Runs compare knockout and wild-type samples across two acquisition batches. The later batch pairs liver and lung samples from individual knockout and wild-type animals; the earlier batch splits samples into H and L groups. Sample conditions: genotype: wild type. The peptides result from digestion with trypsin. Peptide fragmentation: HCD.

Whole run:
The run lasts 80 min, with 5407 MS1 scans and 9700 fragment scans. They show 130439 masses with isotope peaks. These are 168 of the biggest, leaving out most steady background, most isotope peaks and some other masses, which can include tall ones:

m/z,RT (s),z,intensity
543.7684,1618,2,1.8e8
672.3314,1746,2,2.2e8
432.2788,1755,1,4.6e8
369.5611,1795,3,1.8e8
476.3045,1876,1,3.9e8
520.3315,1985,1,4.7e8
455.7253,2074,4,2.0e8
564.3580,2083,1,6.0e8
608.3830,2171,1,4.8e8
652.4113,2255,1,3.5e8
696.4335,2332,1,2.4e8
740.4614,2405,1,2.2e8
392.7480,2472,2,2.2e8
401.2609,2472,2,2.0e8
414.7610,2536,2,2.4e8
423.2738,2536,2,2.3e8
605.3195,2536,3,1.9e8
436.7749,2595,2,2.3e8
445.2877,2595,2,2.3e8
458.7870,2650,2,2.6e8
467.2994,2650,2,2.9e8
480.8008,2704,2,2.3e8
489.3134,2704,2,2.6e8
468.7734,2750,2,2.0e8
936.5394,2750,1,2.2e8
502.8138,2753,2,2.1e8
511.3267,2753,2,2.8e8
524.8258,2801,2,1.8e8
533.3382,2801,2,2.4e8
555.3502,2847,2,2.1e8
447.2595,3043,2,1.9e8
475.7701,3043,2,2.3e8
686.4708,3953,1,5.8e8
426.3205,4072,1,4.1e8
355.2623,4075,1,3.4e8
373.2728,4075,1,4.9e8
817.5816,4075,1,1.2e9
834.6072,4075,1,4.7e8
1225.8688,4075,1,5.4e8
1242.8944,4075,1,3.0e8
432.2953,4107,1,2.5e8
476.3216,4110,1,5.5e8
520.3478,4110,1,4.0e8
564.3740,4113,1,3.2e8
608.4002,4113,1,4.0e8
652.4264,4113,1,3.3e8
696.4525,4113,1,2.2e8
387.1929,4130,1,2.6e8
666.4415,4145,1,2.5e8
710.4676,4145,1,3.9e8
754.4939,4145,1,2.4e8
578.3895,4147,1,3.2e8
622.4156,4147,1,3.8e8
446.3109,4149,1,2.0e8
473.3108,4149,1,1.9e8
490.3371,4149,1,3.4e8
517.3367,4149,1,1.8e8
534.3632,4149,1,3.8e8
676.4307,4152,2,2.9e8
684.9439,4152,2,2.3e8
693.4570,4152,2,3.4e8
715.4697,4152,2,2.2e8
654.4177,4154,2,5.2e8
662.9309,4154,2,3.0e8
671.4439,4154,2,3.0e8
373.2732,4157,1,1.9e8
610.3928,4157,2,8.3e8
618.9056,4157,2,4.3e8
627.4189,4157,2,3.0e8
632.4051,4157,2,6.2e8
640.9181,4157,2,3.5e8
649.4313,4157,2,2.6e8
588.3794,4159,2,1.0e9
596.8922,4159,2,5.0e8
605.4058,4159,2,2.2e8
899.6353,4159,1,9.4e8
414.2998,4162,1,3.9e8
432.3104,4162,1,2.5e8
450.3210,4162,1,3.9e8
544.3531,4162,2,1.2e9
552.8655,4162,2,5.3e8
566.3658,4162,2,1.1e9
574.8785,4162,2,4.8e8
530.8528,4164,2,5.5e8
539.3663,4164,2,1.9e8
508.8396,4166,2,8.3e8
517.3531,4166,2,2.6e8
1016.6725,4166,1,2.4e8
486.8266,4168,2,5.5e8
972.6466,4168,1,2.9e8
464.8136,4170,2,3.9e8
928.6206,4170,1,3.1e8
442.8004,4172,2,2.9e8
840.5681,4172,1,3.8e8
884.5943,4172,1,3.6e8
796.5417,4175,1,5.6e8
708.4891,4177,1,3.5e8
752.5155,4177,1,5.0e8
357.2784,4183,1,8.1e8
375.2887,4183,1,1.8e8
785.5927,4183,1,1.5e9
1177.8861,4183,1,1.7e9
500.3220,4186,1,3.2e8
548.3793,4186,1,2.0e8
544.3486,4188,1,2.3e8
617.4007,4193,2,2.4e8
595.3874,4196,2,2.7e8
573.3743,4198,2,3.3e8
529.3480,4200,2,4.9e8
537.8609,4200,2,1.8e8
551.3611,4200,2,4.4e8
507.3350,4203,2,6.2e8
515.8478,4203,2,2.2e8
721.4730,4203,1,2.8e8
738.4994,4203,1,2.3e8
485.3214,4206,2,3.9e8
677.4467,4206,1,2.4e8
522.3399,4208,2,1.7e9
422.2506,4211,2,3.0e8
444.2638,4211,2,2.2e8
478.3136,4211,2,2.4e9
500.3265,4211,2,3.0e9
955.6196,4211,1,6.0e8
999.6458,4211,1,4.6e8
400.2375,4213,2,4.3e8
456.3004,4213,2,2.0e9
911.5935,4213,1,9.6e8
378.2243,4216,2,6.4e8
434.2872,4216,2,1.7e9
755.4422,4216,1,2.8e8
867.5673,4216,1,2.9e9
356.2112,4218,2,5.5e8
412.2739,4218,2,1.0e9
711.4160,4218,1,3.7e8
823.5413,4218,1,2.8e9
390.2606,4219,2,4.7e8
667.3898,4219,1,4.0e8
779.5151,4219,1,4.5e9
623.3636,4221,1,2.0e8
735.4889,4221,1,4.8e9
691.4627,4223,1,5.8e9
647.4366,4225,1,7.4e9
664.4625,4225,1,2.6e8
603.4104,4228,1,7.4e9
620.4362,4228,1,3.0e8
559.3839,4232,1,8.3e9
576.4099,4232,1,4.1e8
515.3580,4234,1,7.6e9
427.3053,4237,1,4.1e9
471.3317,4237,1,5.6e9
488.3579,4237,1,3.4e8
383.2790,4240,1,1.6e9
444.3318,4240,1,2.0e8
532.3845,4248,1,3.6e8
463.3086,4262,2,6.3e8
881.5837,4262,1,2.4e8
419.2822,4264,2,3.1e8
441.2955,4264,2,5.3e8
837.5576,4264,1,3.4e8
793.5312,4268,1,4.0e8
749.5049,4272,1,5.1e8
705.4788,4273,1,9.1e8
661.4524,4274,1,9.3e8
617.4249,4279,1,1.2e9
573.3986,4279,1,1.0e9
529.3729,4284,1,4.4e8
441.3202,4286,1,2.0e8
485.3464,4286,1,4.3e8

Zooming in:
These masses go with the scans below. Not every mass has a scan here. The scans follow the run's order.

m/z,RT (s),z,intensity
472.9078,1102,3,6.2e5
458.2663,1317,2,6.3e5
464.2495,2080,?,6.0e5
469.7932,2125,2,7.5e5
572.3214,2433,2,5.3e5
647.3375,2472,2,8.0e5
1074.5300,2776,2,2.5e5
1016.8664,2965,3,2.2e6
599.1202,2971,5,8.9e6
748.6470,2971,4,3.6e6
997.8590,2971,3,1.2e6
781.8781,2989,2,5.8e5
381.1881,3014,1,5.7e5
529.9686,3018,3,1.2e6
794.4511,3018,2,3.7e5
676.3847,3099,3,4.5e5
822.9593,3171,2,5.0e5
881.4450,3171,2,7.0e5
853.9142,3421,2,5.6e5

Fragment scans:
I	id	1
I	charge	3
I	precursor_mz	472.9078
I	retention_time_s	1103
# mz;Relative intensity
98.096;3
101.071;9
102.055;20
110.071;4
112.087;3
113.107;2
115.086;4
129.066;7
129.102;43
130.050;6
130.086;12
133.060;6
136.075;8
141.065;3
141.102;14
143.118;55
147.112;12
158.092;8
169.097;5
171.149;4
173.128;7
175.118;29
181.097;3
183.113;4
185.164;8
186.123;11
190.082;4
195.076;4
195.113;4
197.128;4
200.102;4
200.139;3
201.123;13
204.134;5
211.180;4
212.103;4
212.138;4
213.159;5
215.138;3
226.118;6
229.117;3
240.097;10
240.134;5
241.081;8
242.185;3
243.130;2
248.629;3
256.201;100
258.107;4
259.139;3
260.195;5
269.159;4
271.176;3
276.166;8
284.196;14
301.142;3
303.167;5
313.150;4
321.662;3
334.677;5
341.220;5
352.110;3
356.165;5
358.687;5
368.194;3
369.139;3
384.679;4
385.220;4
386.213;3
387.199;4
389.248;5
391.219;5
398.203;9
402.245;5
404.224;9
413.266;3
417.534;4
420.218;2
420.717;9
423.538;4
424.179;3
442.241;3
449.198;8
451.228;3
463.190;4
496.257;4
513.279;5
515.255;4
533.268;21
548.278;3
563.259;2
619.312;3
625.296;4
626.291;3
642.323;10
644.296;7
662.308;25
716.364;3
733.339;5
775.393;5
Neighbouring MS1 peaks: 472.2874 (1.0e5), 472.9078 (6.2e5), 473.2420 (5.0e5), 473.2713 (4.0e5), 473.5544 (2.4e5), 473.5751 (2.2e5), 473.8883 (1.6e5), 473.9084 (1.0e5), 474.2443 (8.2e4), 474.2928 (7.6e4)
Interpreted peaks: 175.12 = y1, 276.17 = y2, 404.22 = y3, 533.27 = y4, 662.31 = y5, 775.39 = y6, 186.12 = b1, 385.22 = b3, 513.28 = b4, 642.32 = b5, 321.66 = b5^2, 158.09 = y1-NH3, 259.14 = y2-NH3, 386.21 = y3-H2O, 387.20 = y3-NH3, 515.26 = y4-H2O, 644.30 = y5-H2O, 240.13 = b2-NH3, 368.19 = b3-NH3, 248.63 = b4-NH3^2, 625.30 = b5-NH3, 313.15 = b5-NH3^2, 101.07 = imm(Q), 102.06 = imm(E), 112.09 = imm(R-NH3)
Rank 1: (cam)-KAQQELEEQTR (weak)

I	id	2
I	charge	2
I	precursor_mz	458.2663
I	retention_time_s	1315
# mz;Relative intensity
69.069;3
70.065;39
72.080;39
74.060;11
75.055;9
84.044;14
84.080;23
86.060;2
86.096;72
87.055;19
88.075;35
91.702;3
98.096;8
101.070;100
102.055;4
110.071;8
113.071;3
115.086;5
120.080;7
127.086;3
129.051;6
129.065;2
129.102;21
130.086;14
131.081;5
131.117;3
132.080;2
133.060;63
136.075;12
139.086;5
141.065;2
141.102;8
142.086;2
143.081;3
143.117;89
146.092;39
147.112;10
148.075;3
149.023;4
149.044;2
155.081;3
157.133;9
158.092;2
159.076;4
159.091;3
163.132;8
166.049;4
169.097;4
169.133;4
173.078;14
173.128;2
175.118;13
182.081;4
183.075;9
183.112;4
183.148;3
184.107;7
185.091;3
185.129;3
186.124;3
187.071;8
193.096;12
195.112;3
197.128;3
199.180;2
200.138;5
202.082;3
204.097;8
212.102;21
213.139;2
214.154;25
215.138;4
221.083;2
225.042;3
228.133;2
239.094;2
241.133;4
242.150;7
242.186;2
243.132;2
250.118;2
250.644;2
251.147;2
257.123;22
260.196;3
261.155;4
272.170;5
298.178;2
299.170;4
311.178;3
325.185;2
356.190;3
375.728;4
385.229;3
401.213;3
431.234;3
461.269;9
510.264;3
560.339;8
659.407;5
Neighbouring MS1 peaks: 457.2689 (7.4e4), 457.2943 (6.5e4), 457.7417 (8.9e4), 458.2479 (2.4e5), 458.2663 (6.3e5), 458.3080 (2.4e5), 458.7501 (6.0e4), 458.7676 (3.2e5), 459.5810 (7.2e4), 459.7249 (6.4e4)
Interpreted peaks: 147.11 = y1, 260.20 = y2, 461.27 = y4, 560.34 = y5, 659.41 = y6, 129.07 = b1, 257.12 = b2, 356.19 = b3, 129.10 = y1-H2O, 130.09 = y1-NH3, 242.19 = y2-H2O, 385.23 = y7-H2O^2, 101.07 = a1, 72.08 = imm(V), 84.04 = imm(Q-NH3), 84.08 = imm(K-NH3), 86.10 = imm(L/I), 87.06 = imm(N)
Rank 1: (cam)-AQVVSNLK (moderate)

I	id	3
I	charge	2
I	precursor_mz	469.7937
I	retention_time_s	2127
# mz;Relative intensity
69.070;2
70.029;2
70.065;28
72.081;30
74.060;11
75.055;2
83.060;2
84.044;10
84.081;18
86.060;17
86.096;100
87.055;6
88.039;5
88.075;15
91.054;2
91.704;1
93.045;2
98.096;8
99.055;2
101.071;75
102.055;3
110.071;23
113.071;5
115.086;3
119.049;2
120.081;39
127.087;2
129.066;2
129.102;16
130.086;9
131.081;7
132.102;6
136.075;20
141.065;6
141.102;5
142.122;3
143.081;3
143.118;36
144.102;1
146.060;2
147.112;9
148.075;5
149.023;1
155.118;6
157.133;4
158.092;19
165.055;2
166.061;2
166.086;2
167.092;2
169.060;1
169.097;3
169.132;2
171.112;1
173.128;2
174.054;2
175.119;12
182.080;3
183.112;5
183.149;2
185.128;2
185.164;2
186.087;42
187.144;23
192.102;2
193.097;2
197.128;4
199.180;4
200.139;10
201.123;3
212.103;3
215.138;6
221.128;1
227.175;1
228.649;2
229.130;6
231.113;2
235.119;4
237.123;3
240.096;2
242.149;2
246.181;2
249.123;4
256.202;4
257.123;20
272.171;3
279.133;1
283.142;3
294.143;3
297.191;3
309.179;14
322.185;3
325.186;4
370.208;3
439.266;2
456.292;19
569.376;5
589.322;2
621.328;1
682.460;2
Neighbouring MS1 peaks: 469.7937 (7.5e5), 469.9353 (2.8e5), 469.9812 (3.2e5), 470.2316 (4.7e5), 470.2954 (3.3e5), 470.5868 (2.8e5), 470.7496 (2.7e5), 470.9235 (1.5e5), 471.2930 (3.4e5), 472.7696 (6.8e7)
Interpreted peaks: 175.12 = y1, 456.29 = y4, 228.65 = y4^2, 569.38 = y5, 682.46 = y6, 129.07 = b1, 186.09 = b2, 257.12 = b3, 370.21 = b4, 439.27 = y4-NH3, 101.07 = a1, 158.09 = a2, 229.13 = a3, 242.15 = internal-GAL, 70.07 = imm(P), 86.10 = imm(L/I)
Rank 1: (cam)-AGALLPAIR (strong)

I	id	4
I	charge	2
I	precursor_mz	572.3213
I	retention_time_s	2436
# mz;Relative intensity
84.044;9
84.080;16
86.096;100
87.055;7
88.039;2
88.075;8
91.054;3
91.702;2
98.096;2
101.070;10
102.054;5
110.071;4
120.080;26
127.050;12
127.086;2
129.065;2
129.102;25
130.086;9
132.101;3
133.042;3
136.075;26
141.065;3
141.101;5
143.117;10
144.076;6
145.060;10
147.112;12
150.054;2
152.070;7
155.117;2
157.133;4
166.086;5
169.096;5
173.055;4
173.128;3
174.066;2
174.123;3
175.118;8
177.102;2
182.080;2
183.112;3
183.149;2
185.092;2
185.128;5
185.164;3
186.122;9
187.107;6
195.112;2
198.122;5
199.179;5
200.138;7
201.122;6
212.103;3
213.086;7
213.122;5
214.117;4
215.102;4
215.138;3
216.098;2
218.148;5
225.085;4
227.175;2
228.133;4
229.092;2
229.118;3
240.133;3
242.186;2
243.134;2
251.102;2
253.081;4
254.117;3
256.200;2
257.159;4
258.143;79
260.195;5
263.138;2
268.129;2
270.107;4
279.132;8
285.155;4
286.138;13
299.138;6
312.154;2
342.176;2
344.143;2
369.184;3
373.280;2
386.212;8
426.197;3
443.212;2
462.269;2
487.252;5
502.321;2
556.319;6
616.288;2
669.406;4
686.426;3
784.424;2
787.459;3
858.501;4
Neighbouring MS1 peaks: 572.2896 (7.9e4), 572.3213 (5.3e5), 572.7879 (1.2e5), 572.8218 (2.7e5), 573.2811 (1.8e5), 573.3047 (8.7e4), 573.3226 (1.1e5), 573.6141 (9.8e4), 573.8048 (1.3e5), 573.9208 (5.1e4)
Interpreted peaks: 147.11 = y1, 260.20 = y2, 373.28 = y3, 787.46 = y7, 858.50 = y8, 173.06 = b1, 286.14 = b2, 129.10 = y1-H2O, 130.09 = y1-NH3, 242.19 = y2-H2O, 268.13 = b2-H2O, 426.20 = b4-H2O, 145.06 = a1, 258.14 = a2, 342.18 = internal-NNL, 84.08 = imm(K-NH3), 86.10 = imm(L/I), 87.06 = imm(N), 88.04 = imm(D)
Rank 1: (cam)-DLASVNNLLK (moderate)

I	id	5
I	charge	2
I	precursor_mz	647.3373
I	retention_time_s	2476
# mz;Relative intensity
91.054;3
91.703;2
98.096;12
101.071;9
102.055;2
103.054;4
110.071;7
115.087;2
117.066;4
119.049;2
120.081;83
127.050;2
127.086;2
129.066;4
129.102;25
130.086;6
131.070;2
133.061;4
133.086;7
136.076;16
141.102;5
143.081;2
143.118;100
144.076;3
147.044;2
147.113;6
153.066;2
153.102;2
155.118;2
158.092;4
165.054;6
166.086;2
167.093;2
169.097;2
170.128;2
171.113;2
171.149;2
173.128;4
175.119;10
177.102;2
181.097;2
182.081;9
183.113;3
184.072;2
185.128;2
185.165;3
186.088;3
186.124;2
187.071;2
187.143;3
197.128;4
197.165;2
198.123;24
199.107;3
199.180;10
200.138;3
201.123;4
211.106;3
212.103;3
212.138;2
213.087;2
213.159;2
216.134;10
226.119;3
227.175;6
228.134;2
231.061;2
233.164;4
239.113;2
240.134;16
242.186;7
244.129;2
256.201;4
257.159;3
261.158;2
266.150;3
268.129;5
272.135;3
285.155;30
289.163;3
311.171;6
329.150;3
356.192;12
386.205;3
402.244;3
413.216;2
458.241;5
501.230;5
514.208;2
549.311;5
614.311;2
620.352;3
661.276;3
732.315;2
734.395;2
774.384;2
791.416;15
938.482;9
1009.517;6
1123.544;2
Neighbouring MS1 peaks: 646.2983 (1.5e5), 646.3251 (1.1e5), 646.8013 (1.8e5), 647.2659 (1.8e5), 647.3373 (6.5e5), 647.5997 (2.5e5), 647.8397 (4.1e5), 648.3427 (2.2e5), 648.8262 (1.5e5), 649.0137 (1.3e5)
Interpreted peaks: 175.12 = y1, 289.16 = y2, 402.24 = y3, 549.31 = y4, 620.35 = y5, 734.40 = y6, 791.42 = y7, 938.48 = y8, 1009.52 = y9, 171.11 = b1, 285.16 = b2, 356.19 = b3, 158.09 = y1-NH3, 272.14 = y2-NH3, 774.38 = y7-NH3, 268.13 = b2-NH3, 143.12 = a1, 257.16 = a2, 186.09 = internal-NA, 200.14 = internal-LN-CO, 228.13 = internal-LN, 233.16 = internal-FL-CO, 261.16 = internal-FL, 120.08 = imm(F)
Rank 1: (cam)-LNAFGNAFLNR (strong)

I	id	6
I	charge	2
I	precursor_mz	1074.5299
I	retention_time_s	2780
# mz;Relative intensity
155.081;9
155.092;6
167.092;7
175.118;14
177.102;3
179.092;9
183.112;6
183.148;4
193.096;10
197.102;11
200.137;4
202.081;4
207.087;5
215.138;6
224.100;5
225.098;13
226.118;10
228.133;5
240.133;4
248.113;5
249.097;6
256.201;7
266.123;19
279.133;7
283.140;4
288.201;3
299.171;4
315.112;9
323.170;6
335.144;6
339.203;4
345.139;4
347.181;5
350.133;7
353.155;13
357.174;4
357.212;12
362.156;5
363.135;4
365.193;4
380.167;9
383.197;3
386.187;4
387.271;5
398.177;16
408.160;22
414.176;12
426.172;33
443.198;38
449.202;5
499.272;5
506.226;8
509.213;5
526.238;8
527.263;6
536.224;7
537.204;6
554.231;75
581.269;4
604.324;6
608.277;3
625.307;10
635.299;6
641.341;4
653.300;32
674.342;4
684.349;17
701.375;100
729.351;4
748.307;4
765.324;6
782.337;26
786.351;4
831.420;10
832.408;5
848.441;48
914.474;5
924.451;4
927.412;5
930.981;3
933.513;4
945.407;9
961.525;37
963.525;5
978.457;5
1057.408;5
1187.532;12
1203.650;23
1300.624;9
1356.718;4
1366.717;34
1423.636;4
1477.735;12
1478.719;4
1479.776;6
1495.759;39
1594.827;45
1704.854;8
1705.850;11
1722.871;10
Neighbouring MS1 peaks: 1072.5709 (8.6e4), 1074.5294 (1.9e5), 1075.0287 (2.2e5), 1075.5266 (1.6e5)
Interpreted peaks: 175.12 = y1, 288.20 = y2, 387.27 = y3, 604.32 = y5, 701.38 = y6, 848.44 = y7, 961.53 = y8, 1203.65 = y10, 1366.72 = y11, 1495.76 = y12, 1594.83 = y13, 1722.87 = y14, 202.08 = b2, 426.17 = b4, 554.23 = b5, 653.30 = b6, 782.34 = b7, 945.41 = b8, 1187.53 = b10, 1300.62 = b11, 684.35 = y6-NH3, 831.42 = y7-NH3, 1477.74 = y12-H2O, 1478.72 = y12-NH3, 1704.85 = y14-H2O, 1705.85 = y14-NH3, 408.16 = b4-H2O, 536.22 = b5-H2O, 537.20 = b5-NH3, 765.32 = b7-NH3, 1057.41 = b9-NH3, 978.46 = b17-H2O^2, 398.18 = a4, 526.24 = a5, 625.31 = a6, 155.08 = internal-PG, 197.10 = internal-SH-CO, 200.14 = internal-QV-CO, 207.09 = internal-SH-H2O, 225.10 = internal-SH, 228.13 = internal-QV, 266.12 = internal-HQ, 315.11 = internal-PGC(cam), 335.14 = internal-SHQ-H2O, 353.16 = internal-SHQ, 357.17 = internal-QVE, 365.19 = internal-HQV, 414.18 = internal-PGC(cam)V, 527.26 = internal-PGC(cam)VL
Rank 1: (cam)-GSSHQVEYEILFPGC(cam)VLR (moderate); alternatively GSSH(cam)QVEYEILFPGC(cam)VLR (very weak)

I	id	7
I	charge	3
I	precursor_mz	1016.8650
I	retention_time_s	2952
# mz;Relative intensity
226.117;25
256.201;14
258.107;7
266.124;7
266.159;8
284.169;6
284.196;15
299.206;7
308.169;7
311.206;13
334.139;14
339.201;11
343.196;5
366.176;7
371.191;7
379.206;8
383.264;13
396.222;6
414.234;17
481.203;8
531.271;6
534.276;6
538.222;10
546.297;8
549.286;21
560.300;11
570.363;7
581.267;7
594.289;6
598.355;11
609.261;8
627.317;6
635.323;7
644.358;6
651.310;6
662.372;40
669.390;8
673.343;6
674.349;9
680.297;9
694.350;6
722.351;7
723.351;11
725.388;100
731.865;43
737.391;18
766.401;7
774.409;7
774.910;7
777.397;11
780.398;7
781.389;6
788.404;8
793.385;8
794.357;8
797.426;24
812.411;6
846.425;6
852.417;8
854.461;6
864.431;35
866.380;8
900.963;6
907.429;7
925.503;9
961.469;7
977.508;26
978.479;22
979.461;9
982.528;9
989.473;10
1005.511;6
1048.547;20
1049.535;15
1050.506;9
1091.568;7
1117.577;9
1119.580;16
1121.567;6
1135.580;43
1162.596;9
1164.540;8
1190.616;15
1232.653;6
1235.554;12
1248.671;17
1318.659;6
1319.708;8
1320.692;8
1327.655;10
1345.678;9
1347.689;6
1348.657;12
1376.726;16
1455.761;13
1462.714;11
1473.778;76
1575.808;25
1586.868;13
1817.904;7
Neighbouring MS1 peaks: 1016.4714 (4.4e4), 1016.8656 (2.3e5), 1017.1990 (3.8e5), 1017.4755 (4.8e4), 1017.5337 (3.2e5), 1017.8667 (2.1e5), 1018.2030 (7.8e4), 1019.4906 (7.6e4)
Interpreted peaks: 284.17 = y2, 549.29 = y4, 662.37 = y5, 777.40 = y6, 864.43 = y7, 977.51 = y8, 1048.55 = y9, 1135.58 = y10, 1248.67 = y11, 1319.71 = y12, 1376.73 = y13, 1473.78 = y14, 737.39 = y14^2, 1586.87 = y15, 1190.62 = y23^2, 299.21 = b3, 414.23 = b4, 598.36 = b6, 669.39 = b7, 854.46 = b9, 925.50 = b10, 982.53 = b11, 1119.58 = b12, 560.30 = b12^2, 1232.65 = b13, 1347.69 = b14, 674.35 = b14^2, 1462.71 = b15, 731.87 = b15^2, 1575.81 = b16, 788.40 = b16^2, 900.96 = b19^2, 266.16 = y2-H2O, 846.43 = y7-H2O, 1117.58 = y10-H2O, 1455.76 = y14-H2O, 396.22 = b4-H2O, 766.40 = b8-NH3, 723.35 = b15-NH3^2, 226.12 = internal-PGA, 258.11 = internal-ADA, 266.12 = internal-H(cam)A, 308.17 = internal-LH(cam), 339.20 = internal-LPGA, 343.20 = internal-ALSA, 366.18 = internal-HLD, 371.19 = internal-ADAL, 379.21 = internal-LH(cam)A, 481.20 = internal-HLDD
Rank 1: KVADALANAAGHLDDLPGALSALSDLH(cam)AHK (moderate)

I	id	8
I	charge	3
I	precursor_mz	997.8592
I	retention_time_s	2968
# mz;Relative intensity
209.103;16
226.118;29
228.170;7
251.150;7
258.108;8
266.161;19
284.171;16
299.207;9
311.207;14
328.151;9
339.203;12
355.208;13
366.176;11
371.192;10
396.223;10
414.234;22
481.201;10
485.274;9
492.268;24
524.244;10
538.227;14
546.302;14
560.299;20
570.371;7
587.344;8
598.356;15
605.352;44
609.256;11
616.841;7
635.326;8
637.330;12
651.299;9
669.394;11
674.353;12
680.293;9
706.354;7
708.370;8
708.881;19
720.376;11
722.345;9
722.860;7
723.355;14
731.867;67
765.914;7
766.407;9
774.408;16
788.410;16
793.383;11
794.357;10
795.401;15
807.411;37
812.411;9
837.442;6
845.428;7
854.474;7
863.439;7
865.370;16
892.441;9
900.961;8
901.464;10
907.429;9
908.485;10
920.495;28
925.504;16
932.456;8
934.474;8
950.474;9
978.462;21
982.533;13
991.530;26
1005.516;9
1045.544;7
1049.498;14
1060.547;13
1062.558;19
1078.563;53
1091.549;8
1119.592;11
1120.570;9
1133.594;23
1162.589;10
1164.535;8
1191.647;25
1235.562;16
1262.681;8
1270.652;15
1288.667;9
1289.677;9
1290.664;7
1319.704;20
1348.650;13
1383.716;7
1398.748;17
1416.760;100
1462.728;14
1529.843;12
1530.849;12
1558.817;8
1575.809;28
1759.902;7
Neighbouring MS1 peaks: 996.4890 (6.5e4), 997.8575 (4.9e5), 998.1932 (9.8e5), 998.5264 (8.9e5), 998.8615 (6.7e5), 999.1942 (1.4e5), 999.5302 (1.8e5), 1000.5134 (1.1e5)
Interpreted peaks: 284.17 = y2, 355.21 = y3, 492.27 = y4, 605.35 = y5, 720.38 = y6, 807.41 = y7, 920.50 = y8, 991.53 = y9, 1078.56 = y10, 1191.65 = y11, 1262.68 = y12, 1319.70 = y13, 1416.76 = y14, 708.88 = y14^2, 1529.84 = y15, 1759.90 = y17, 1005.52 = y19^2, 1289.68 = y26^2, 228.17 = b2, 299.21 = b3, 414.23 = b4, 485.27 = b5, 598.36 = b6, 669.39 = b7, 854.47 = b9, 925.50 = b10, 982.53 = b11, 1119.59 = b12, 560.30 = b12^2, 616.84 = b13^2, 674.35 = b14^2, 1462.73 = b15, 731.87 = b15^2, 1575.81 = b16, 788.41 = b16^2, 900.96 = b19^2, 266.16 = y2-H2O, 1060.55 = y10-H2O, 1398.75 = y14-H2O, 396.22 = b4-H2O, 766.41 = b8-NH3, 837.44 = b9-NH3, 908.49 = b10-NH3, 722.86 = b15-H2O^2, 723.36 = b15-NH3^2, 209.10 = internal-HA, 226.12 = internal-PGA, 251.15 = internal-HL, 258.11 = internal-ADA, 339.20 = internal-LPGA, 366.18 = internal-HLD, 371.19 = internal-ADAL, 481.20 = internal-HLDD, 901.46 = b19^2 M+1, 1530.85 = y15 M+1
Rank 1: KVADALANAAGHLDDLPGALSALSDLHAHK (very strong)

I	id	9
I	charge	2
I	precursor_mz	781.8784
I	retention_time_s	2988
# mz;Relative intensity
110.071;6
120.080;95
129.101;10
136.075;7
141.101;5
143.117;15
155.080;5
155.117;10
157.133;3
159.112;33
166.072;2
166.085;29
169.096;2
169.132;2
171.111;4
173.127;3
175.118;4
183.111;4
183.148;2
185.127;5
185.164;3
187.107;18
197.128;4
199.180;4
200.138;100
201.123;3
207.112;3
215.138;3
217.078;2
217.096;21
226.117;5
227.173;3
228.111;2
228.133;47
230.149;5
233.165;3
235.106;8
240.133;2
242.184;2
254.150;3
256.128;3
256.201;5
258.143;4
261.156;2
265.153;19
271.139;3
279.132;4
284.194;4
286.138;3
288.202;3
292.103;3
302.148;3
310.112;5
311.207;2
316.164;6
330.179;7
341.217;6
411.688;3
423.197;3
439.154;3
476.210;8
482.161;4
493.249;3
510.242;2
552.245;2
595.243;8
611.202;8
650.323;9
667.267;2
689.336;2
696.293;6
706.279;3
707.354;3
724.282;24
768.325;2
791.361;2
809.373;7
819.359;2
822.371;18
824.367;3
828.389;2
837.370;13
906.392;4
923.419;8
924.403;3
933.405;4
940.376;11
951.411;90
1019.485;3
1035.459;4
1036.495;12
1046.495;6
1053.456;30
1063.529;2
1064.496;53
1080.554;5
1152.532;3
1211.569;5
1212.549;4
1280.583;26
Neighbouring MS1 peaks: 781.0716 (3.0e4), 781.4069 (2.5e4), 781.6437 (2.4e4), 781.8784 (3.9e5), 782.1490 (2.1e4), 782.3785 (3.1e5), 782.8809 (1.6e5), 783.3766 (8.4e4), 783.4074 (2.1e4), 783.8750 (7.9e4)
Interpreted peaks: nothing assigned
Rank 1: not identified

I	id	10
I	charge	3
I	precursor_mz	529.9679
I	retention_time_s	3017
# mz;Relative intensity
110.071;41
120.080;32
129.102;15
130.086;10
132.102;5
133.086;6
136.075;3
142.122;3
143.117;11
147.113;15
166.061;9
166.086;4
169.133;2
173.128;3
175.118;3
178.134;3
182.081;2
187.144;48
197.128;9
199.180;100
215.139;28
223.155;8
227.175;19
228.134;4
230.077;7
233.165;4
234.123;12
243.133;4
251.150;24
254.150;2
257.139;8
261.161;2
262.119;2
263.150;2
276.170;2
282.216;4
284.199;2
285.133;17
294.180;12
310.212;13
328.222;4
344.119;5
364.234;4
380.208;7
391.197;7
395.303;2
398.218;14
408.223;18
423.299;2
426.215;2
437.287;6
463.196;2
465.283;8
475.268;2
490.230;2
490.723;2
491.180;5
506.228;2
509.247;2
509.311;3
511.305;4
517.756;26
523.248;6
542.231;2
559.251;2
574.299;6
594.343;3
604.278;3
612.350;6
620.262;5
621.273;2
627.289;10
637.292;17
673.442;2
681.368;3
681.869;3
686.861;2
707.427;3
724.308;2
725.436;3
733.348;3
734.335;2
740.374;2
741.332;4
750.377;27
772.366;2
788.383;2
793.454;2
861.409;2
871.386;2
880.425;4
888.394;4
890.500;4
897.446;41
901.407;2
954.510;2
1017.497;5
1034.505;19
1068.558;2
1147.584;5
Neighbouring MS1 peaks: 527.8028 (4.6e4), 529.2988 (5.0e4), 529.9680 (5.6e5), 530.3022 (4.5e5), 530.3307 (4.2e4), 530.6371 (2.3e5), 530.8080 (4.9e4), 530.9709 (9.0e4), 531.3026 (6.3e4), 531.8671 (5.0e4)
Interpreted peaks: 147.11 = y1, 294.18 = y2, 408.22 = y3, 523.25 = y4, 637.29 = y5, 750.38 = y6, 897.45 = y7, 1034.51 = y8, 517.76 = y8^2, 1147.58 = y9, 574.30 = y9^2, 681.37 = y11^2, 227.18 = b2, 328.22 = b3, 129.10 = y1-H2O, 130.09 = y1-NH3, 276.17 = y2-H2O, 391.20 = y3-NH3, 506.23 = y4-NH3, 620.26 = y5-NH3, 733.35 = y6-NH3, 880.43 = y7-NH3, 509.25 = y8-NH3^2, 310.21 = b3-H2O, 423.30 = b4-H2O, 673.44 = b6-H2O, 199.18 = a2, 187.14 = internal-LT-CO, 197.13 = internal-LT-H2O, 215.14 = internal-LT, 223.16 = internal-IH-CO, 228.13 = internal-IN, 230.08 = internal-ND, 233.17 = internal-FI-CO, 234.12 = internal-NF-CO, 251.15 = internal-IH, 257.14 = internal-HF-CO, 261.16 = internal-FI, 262.12 = internal-NF, 285.13 = internal-HF, 344.12 = internal-NDN, 364.23 = internal-IIH, 398.22 = internal-IHF, 465.28 = internal-TIIH, 490.23 = internal-FIND, 511.31 = internal-IIHF, 110.07 = imm(H), 120.08 = imm(F), 681.87 = y11^2 M+1
Rank 1: LLTIIHFINDNFK (very strong)

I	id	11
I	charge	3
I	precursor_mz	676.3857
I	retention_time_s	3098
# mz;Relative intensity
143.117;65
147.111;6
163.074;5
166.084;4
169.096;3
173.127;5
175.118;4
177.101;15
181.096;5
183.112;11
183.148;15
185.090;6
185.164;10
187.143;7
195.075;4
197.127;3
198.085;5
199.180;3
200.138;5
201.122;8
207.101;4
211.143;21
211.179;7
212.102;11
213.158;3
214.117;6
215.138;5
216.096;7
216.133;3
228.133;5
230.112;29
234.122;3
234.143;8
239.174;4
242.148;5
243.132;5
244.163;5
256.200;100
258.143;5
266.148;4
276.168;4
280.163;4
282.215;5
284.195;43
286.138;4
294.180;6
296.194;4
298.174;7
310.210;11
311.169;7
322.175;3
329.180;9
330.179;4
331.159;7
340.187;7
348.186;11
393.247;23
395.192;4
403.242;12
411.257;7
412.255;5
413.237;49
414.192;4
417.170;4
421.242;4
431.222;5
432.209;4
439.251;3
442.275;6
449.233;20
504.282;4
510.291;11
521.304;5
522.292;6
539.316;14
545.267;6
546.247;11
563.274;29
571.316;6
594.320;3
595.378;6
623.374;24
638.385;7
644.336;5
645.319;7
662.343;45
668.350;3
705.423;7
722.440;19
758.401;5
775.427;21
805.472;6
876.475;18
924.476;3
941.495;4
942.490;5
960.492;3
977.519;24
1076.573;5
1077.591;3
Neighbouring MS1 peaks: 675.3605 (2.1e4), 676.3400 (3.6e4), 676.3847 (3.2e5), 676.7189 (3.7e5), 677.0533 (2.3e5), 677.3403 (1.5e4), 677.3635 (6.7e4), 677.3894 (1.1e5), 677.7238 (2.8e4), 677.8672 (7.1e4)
Interpreted peaks: 147.11 = y1, 234.14 = y2, 348.19 = y3, 449.23 = y4, 563.27 = y5, 662.34 = y6, 775.43 = y7, 876.48 = y8, 977.52 = y9, 284.20 = b2, 413.24 = b3, 510.29 = b4, 623.37 = b5, 722.44 = b6, 216.13 = y2-H2O, 330.18 = y3-H2O, 331.16 = y3-NH3, 166.08 = y3-NH3^2, 431.22 = y4-H2O, 432.21 = y4-NH3, 545.27 = y5-H2O, 546.25 = y5-NH3, 644.34 = y6-H2O, 645.32 = y6-NH3, 758.40 = y7-NH3, 960.49 = y9-NH3, 805.47 = b7-H2O, 143.12 = a1, 256.20 = a2, 595.38 = a5, 173.13 = internal-VT-CO, 183.11 = internal-VT-H2O, 183.15 = internal-PL-CO, 185.16 = internal-LV-CO, 187.14 = internal-TL-CO, 197.13 = internal-TL-H2O, 198.09 = internal-NT-H2O, 200.14 = internal-QV-CO, 201.12 = internal-VT, 211.14 = internal-PL, 212.10 = internal-TQ-H2O, 213.16 = internal-LV, 214.12 = internal-VN, 215.14 = internal-TL, 216.10 = internal-NT, 228.13 = internal-QV, 230.11 = internal-TQ, 243.13 = internal-LE, 310.21 = internal-PLV, 311.17 = internal-VTQ-H2O, 322.18 = internal-LEP-H2O, 329.18 = internal-VTQ, 340.19 = internal-LEP, 411.26 = internal-PLVT, 417.17 = internal-NTNS, 439.25 = internal-EPLV, 539.32 = internal-PLVTQ, 638.39 = internal-PLVTQV
Rank 1: (cam)-LLEPLVTQVTTLVNTNSK (moderate)

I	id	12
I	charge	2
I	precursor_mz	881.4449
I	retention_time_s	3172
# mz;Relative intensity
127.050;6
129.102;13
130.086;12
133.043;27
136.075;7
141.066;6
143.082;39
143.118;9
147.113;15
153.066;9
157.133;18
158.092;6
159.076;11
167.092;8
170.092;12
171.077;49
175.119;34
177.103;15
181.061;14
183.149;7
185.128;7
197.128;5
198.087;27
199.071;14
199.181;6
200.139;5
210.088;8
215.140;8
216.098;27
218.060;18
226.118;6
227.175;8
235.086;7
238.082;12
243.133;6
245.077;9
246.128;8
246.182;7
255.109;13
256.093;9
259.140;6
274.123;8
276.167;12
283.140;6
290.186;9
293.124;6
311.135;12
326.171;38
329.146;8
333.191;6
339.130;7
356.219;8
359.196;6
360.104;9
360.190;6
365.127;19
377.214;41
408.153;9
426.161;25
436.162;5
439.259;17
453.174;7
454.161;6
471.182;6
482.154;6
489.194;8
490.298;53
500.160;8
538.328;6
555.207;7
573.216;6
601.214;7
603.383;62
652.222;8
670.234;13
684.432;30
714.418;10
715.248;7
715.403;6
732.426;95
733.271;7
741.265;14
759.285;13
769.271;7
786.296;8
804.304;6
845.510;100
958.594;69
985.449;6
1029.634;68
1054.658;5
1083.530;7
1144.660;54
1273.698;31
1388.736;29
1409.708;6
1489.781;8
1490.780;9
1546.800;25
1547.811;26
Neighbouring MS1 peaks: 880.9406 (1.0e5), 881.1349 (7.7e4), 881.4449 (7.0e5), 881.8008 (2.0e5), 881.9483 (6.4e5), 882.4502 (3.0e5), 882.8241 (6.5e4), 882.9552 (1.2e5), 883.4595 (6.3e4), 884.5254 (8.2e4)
Interpreted peaks: 175.12 = y1, 276.17 = y2, 377.21 = y3, 490.30 = y4, 603.38 = y5, 732.43 = y6, 845.51 = y7, 958.59 = y8, 1029.63 = y9, 1144.66 = y10, 1273.70 = y11, 1388.74 = y12, 1489.78 = y13, 1546.80 = y14, 216.10 = b2, 489.19 = b5, 733.27 = b7, 804.30 = b8, 158.09 = y1-NH3, 259.14 = y2-NH3, 360.19 = y3-NH3, 714.42 = y6-H2O, 715.40 = y6-NH3, 198.09 = b2-H2O, 255.11 = b3-H2O, 471.18 = b5-H2O, 715.25 = b7-H2O, 786.30 = b8-H2O, 141.07 = internal-TG-H2O, 157.13 = internal-AL-CO, 159.08 = internal-TG, 185.13 = internal-AL, 197.13 = internal-LT-H2O, 199.18 = internal-LI-CO, 215.14 = internal-LT, 227.18 = internal-LI, 243.13 = internal-IE, 245.08 = internal-DE, 356.22 = internal-LIE, 360.10 = internal-DED, 1490.78 = y13 M+1, 1547.81 = y14 M+1
Rank 1: (cam)-GTGTDEDALIEILTTR (weak)

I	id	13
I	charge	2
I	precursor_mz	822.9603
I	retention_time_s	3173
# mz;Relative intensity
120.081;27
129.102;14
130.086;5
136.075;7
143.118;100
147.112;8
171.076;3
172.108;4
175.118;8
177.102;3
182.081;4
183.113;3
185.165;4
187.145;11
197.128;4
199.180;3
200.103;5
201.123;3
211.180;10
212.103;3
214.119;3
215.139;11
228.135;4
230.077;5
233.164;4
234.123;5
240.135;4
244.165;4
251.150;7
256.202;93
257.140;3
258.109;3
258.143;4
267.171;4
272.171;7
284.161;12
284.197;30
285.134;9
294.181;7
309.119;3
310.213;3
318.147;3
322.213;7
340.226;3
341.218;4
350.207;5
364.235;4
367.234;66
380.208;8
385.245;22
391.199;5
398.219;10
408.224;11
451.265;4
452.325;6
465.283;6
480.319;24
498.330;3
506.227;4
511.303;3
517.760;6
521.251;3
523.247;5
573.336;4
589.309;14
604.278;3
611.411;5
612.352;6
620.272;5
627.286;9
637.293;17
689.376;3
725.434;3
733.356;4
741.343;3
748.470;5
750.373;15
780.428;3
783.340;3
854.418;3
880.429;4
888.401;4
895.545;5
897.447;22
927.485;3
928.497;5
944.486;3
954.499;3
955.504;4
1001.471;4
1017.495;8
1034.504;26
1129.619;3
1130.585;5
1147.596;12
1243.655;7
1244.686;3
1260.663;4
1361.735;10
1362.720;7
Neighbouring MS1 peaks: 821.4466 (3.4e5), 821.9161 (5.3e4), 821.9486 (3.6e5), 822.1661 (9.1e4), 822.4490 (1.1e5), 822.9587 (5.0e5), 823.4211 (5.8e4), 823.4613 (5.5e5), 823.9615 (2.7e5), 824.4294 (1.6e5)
Against scan 10, the neutral mass is about 57.02 Da heavier. Recurring here: scan 10's y3, y4, y5, y6, y7, y8, y8^2 and y9. Moved by the same mass: that scan's b2 to 284.20, b3 to 385.25.
Interpreted peaks: 147.11 = y1, 294.18 = y2, 408.22 = y3, 523.25 = y4, 637.29 = y5, 750.37 = y6, 897.45 = y7, 1034.50 = y8, 517.76 = y8^2, 1147.60 = y9, 1260.66 = y10, 1361.74 = y11, 284.20 = b2, 385.25 = b3, 498.33 = b4, 611.41 = b5, 748.47 = b6, 895.55 = b7, 129.10 = y1-H2O, 130.09 = y1-NH3, 391.20 = y3-NH3, 506.23 = y4-NH3, 620.27 = y5-NH3, 733.36 = y6-NH3, 880.43 = y7-NH3, 1243.66 = y10-NH3, 367.23 = b3-H2O, 480.32 = b4-H2O, 143.12 = a1, 256.20 = a2, 187.15 = internal-LT-CO, 197.13 = internal-LT-H2O, 215.14 = internal-LT, 228.14 = internal-IN, 230.08 = internal-ND, 251.15 = internal-IH, 257.14 = internal-HF-CO, 285.13 = internal-HF, 364.24 = internal-IIH, 398.22 = internal-IHF, 465.28 = internal-TIIH, 511.30 = internal-IIHF, 120.08 = imm(F)
Rank 1: (cam)-LLTIIHFINDNFK (moderate)

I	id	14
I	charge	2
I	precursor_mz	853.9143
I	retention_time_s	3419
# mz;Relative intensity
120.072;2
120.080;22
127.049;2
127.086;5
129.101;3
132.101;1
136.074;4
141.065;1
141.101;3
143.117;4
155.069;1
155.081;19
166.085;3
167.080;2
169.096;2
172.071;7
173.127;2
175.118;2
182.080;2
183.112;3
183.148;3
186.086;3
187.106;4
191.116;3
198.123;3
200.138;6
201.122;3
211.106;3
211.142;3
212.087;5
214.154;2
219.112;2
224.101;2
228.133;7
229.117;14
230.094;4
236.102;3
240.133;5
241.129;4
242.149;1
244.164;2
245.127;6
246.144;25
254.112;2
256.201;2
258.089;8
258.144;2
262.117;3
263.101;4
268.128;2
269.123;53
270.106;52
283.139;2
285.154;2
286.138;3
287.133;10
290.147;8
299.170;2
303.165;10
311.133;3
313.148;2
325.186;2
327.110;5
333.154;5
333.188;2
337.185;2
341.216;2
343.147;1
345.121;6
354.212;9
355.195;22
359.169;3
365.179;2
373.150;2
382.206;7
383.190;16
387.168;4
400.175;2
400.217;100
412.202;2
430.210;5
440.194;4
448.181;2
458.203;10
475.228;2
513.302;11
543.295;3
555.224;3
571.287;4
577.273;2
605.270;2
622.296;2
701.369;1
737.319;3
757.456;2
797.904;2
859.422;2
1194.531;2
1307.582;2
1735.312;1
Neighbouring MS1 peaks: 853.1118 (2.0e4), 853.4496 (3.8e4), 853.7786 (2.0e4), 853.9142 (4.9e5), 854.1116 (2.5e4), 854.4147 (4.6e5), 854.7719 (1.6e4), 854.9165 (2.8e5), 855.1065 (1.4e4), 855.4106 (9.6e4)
Interpreted peaks: 132.10 = y1, 246.14 = y2, 303.17 = y3, 400.22 = y4, 513.30 = y5, 290.15 = b3, 475.23 = b5, 622.30 = b6, 737.32 = b7, 228.13 = y2-H2O, 229.12 = y2-NH3, 285.15 = y3-H2O, 286.14 = y3-NH3, 382.21 = y4-H2O, 383.19 = y4-NH3, 458.20 = b5-NH3, 605.27 = b6-NH3, 269.12 = internal-PGN, 327.11 = internal-PC(cam)S-H2O, 333.15 = internal-FAN, 345.12 = internal-PC(cam)S, 448.18 = internal-ANFD, 571.29 = internal-PC(cam)SLL, 120.08 = imm(F)
Rank 1: AAFANFDPC(cam)SLLPGNL (very strong)

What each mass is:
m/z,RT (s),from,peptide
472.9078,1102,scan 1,(cam)-KAQQELEEQTR (uncertain)
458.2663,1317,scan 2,(cam)-AQVVSNLK (uncertain)
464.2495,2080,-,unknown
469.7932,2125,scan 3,(cam)-AGALLPAIR
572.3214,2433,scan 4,(cam)-DLASVNNLLK (uncertain)
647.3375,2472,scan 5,(cam)-LNAFGNAFLNR
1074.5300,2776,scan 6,(cam)-GSSHQVEYEILFPGC(cam)VLR (uncertain)
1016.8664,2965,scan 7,KVADALANAAGHLDDLPGALSALSDLH(cam)AHK (uncertain)
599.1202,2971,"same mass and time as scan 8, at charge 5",KVADALANAAGHLDDLPGALSALSDLHAHK
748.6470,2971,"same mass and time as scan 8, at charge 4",KVADALANAAGHLDDLPGALSALSDLHAHK
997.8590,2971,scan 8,KVADALANAAGHLDDLPGALSALSDLHAHK
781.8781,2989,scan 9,unknown
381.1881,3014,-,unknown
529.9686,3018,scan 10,LLTIIHFINDNFK
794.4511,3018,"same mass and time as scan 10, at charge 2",LLTIIHFINDNFK
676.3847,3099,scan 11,(cam)-LLEPLVTQVTTLVNTNSK (uncertain)
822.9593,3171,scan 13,(cam)-LLTIIHFINDNFK (uncertain)
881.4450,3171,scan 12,(cam)-GTGTDEDALIEILTTR (only a guess)
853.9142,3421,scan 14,AAFANFDPC(cam)SLLPGNL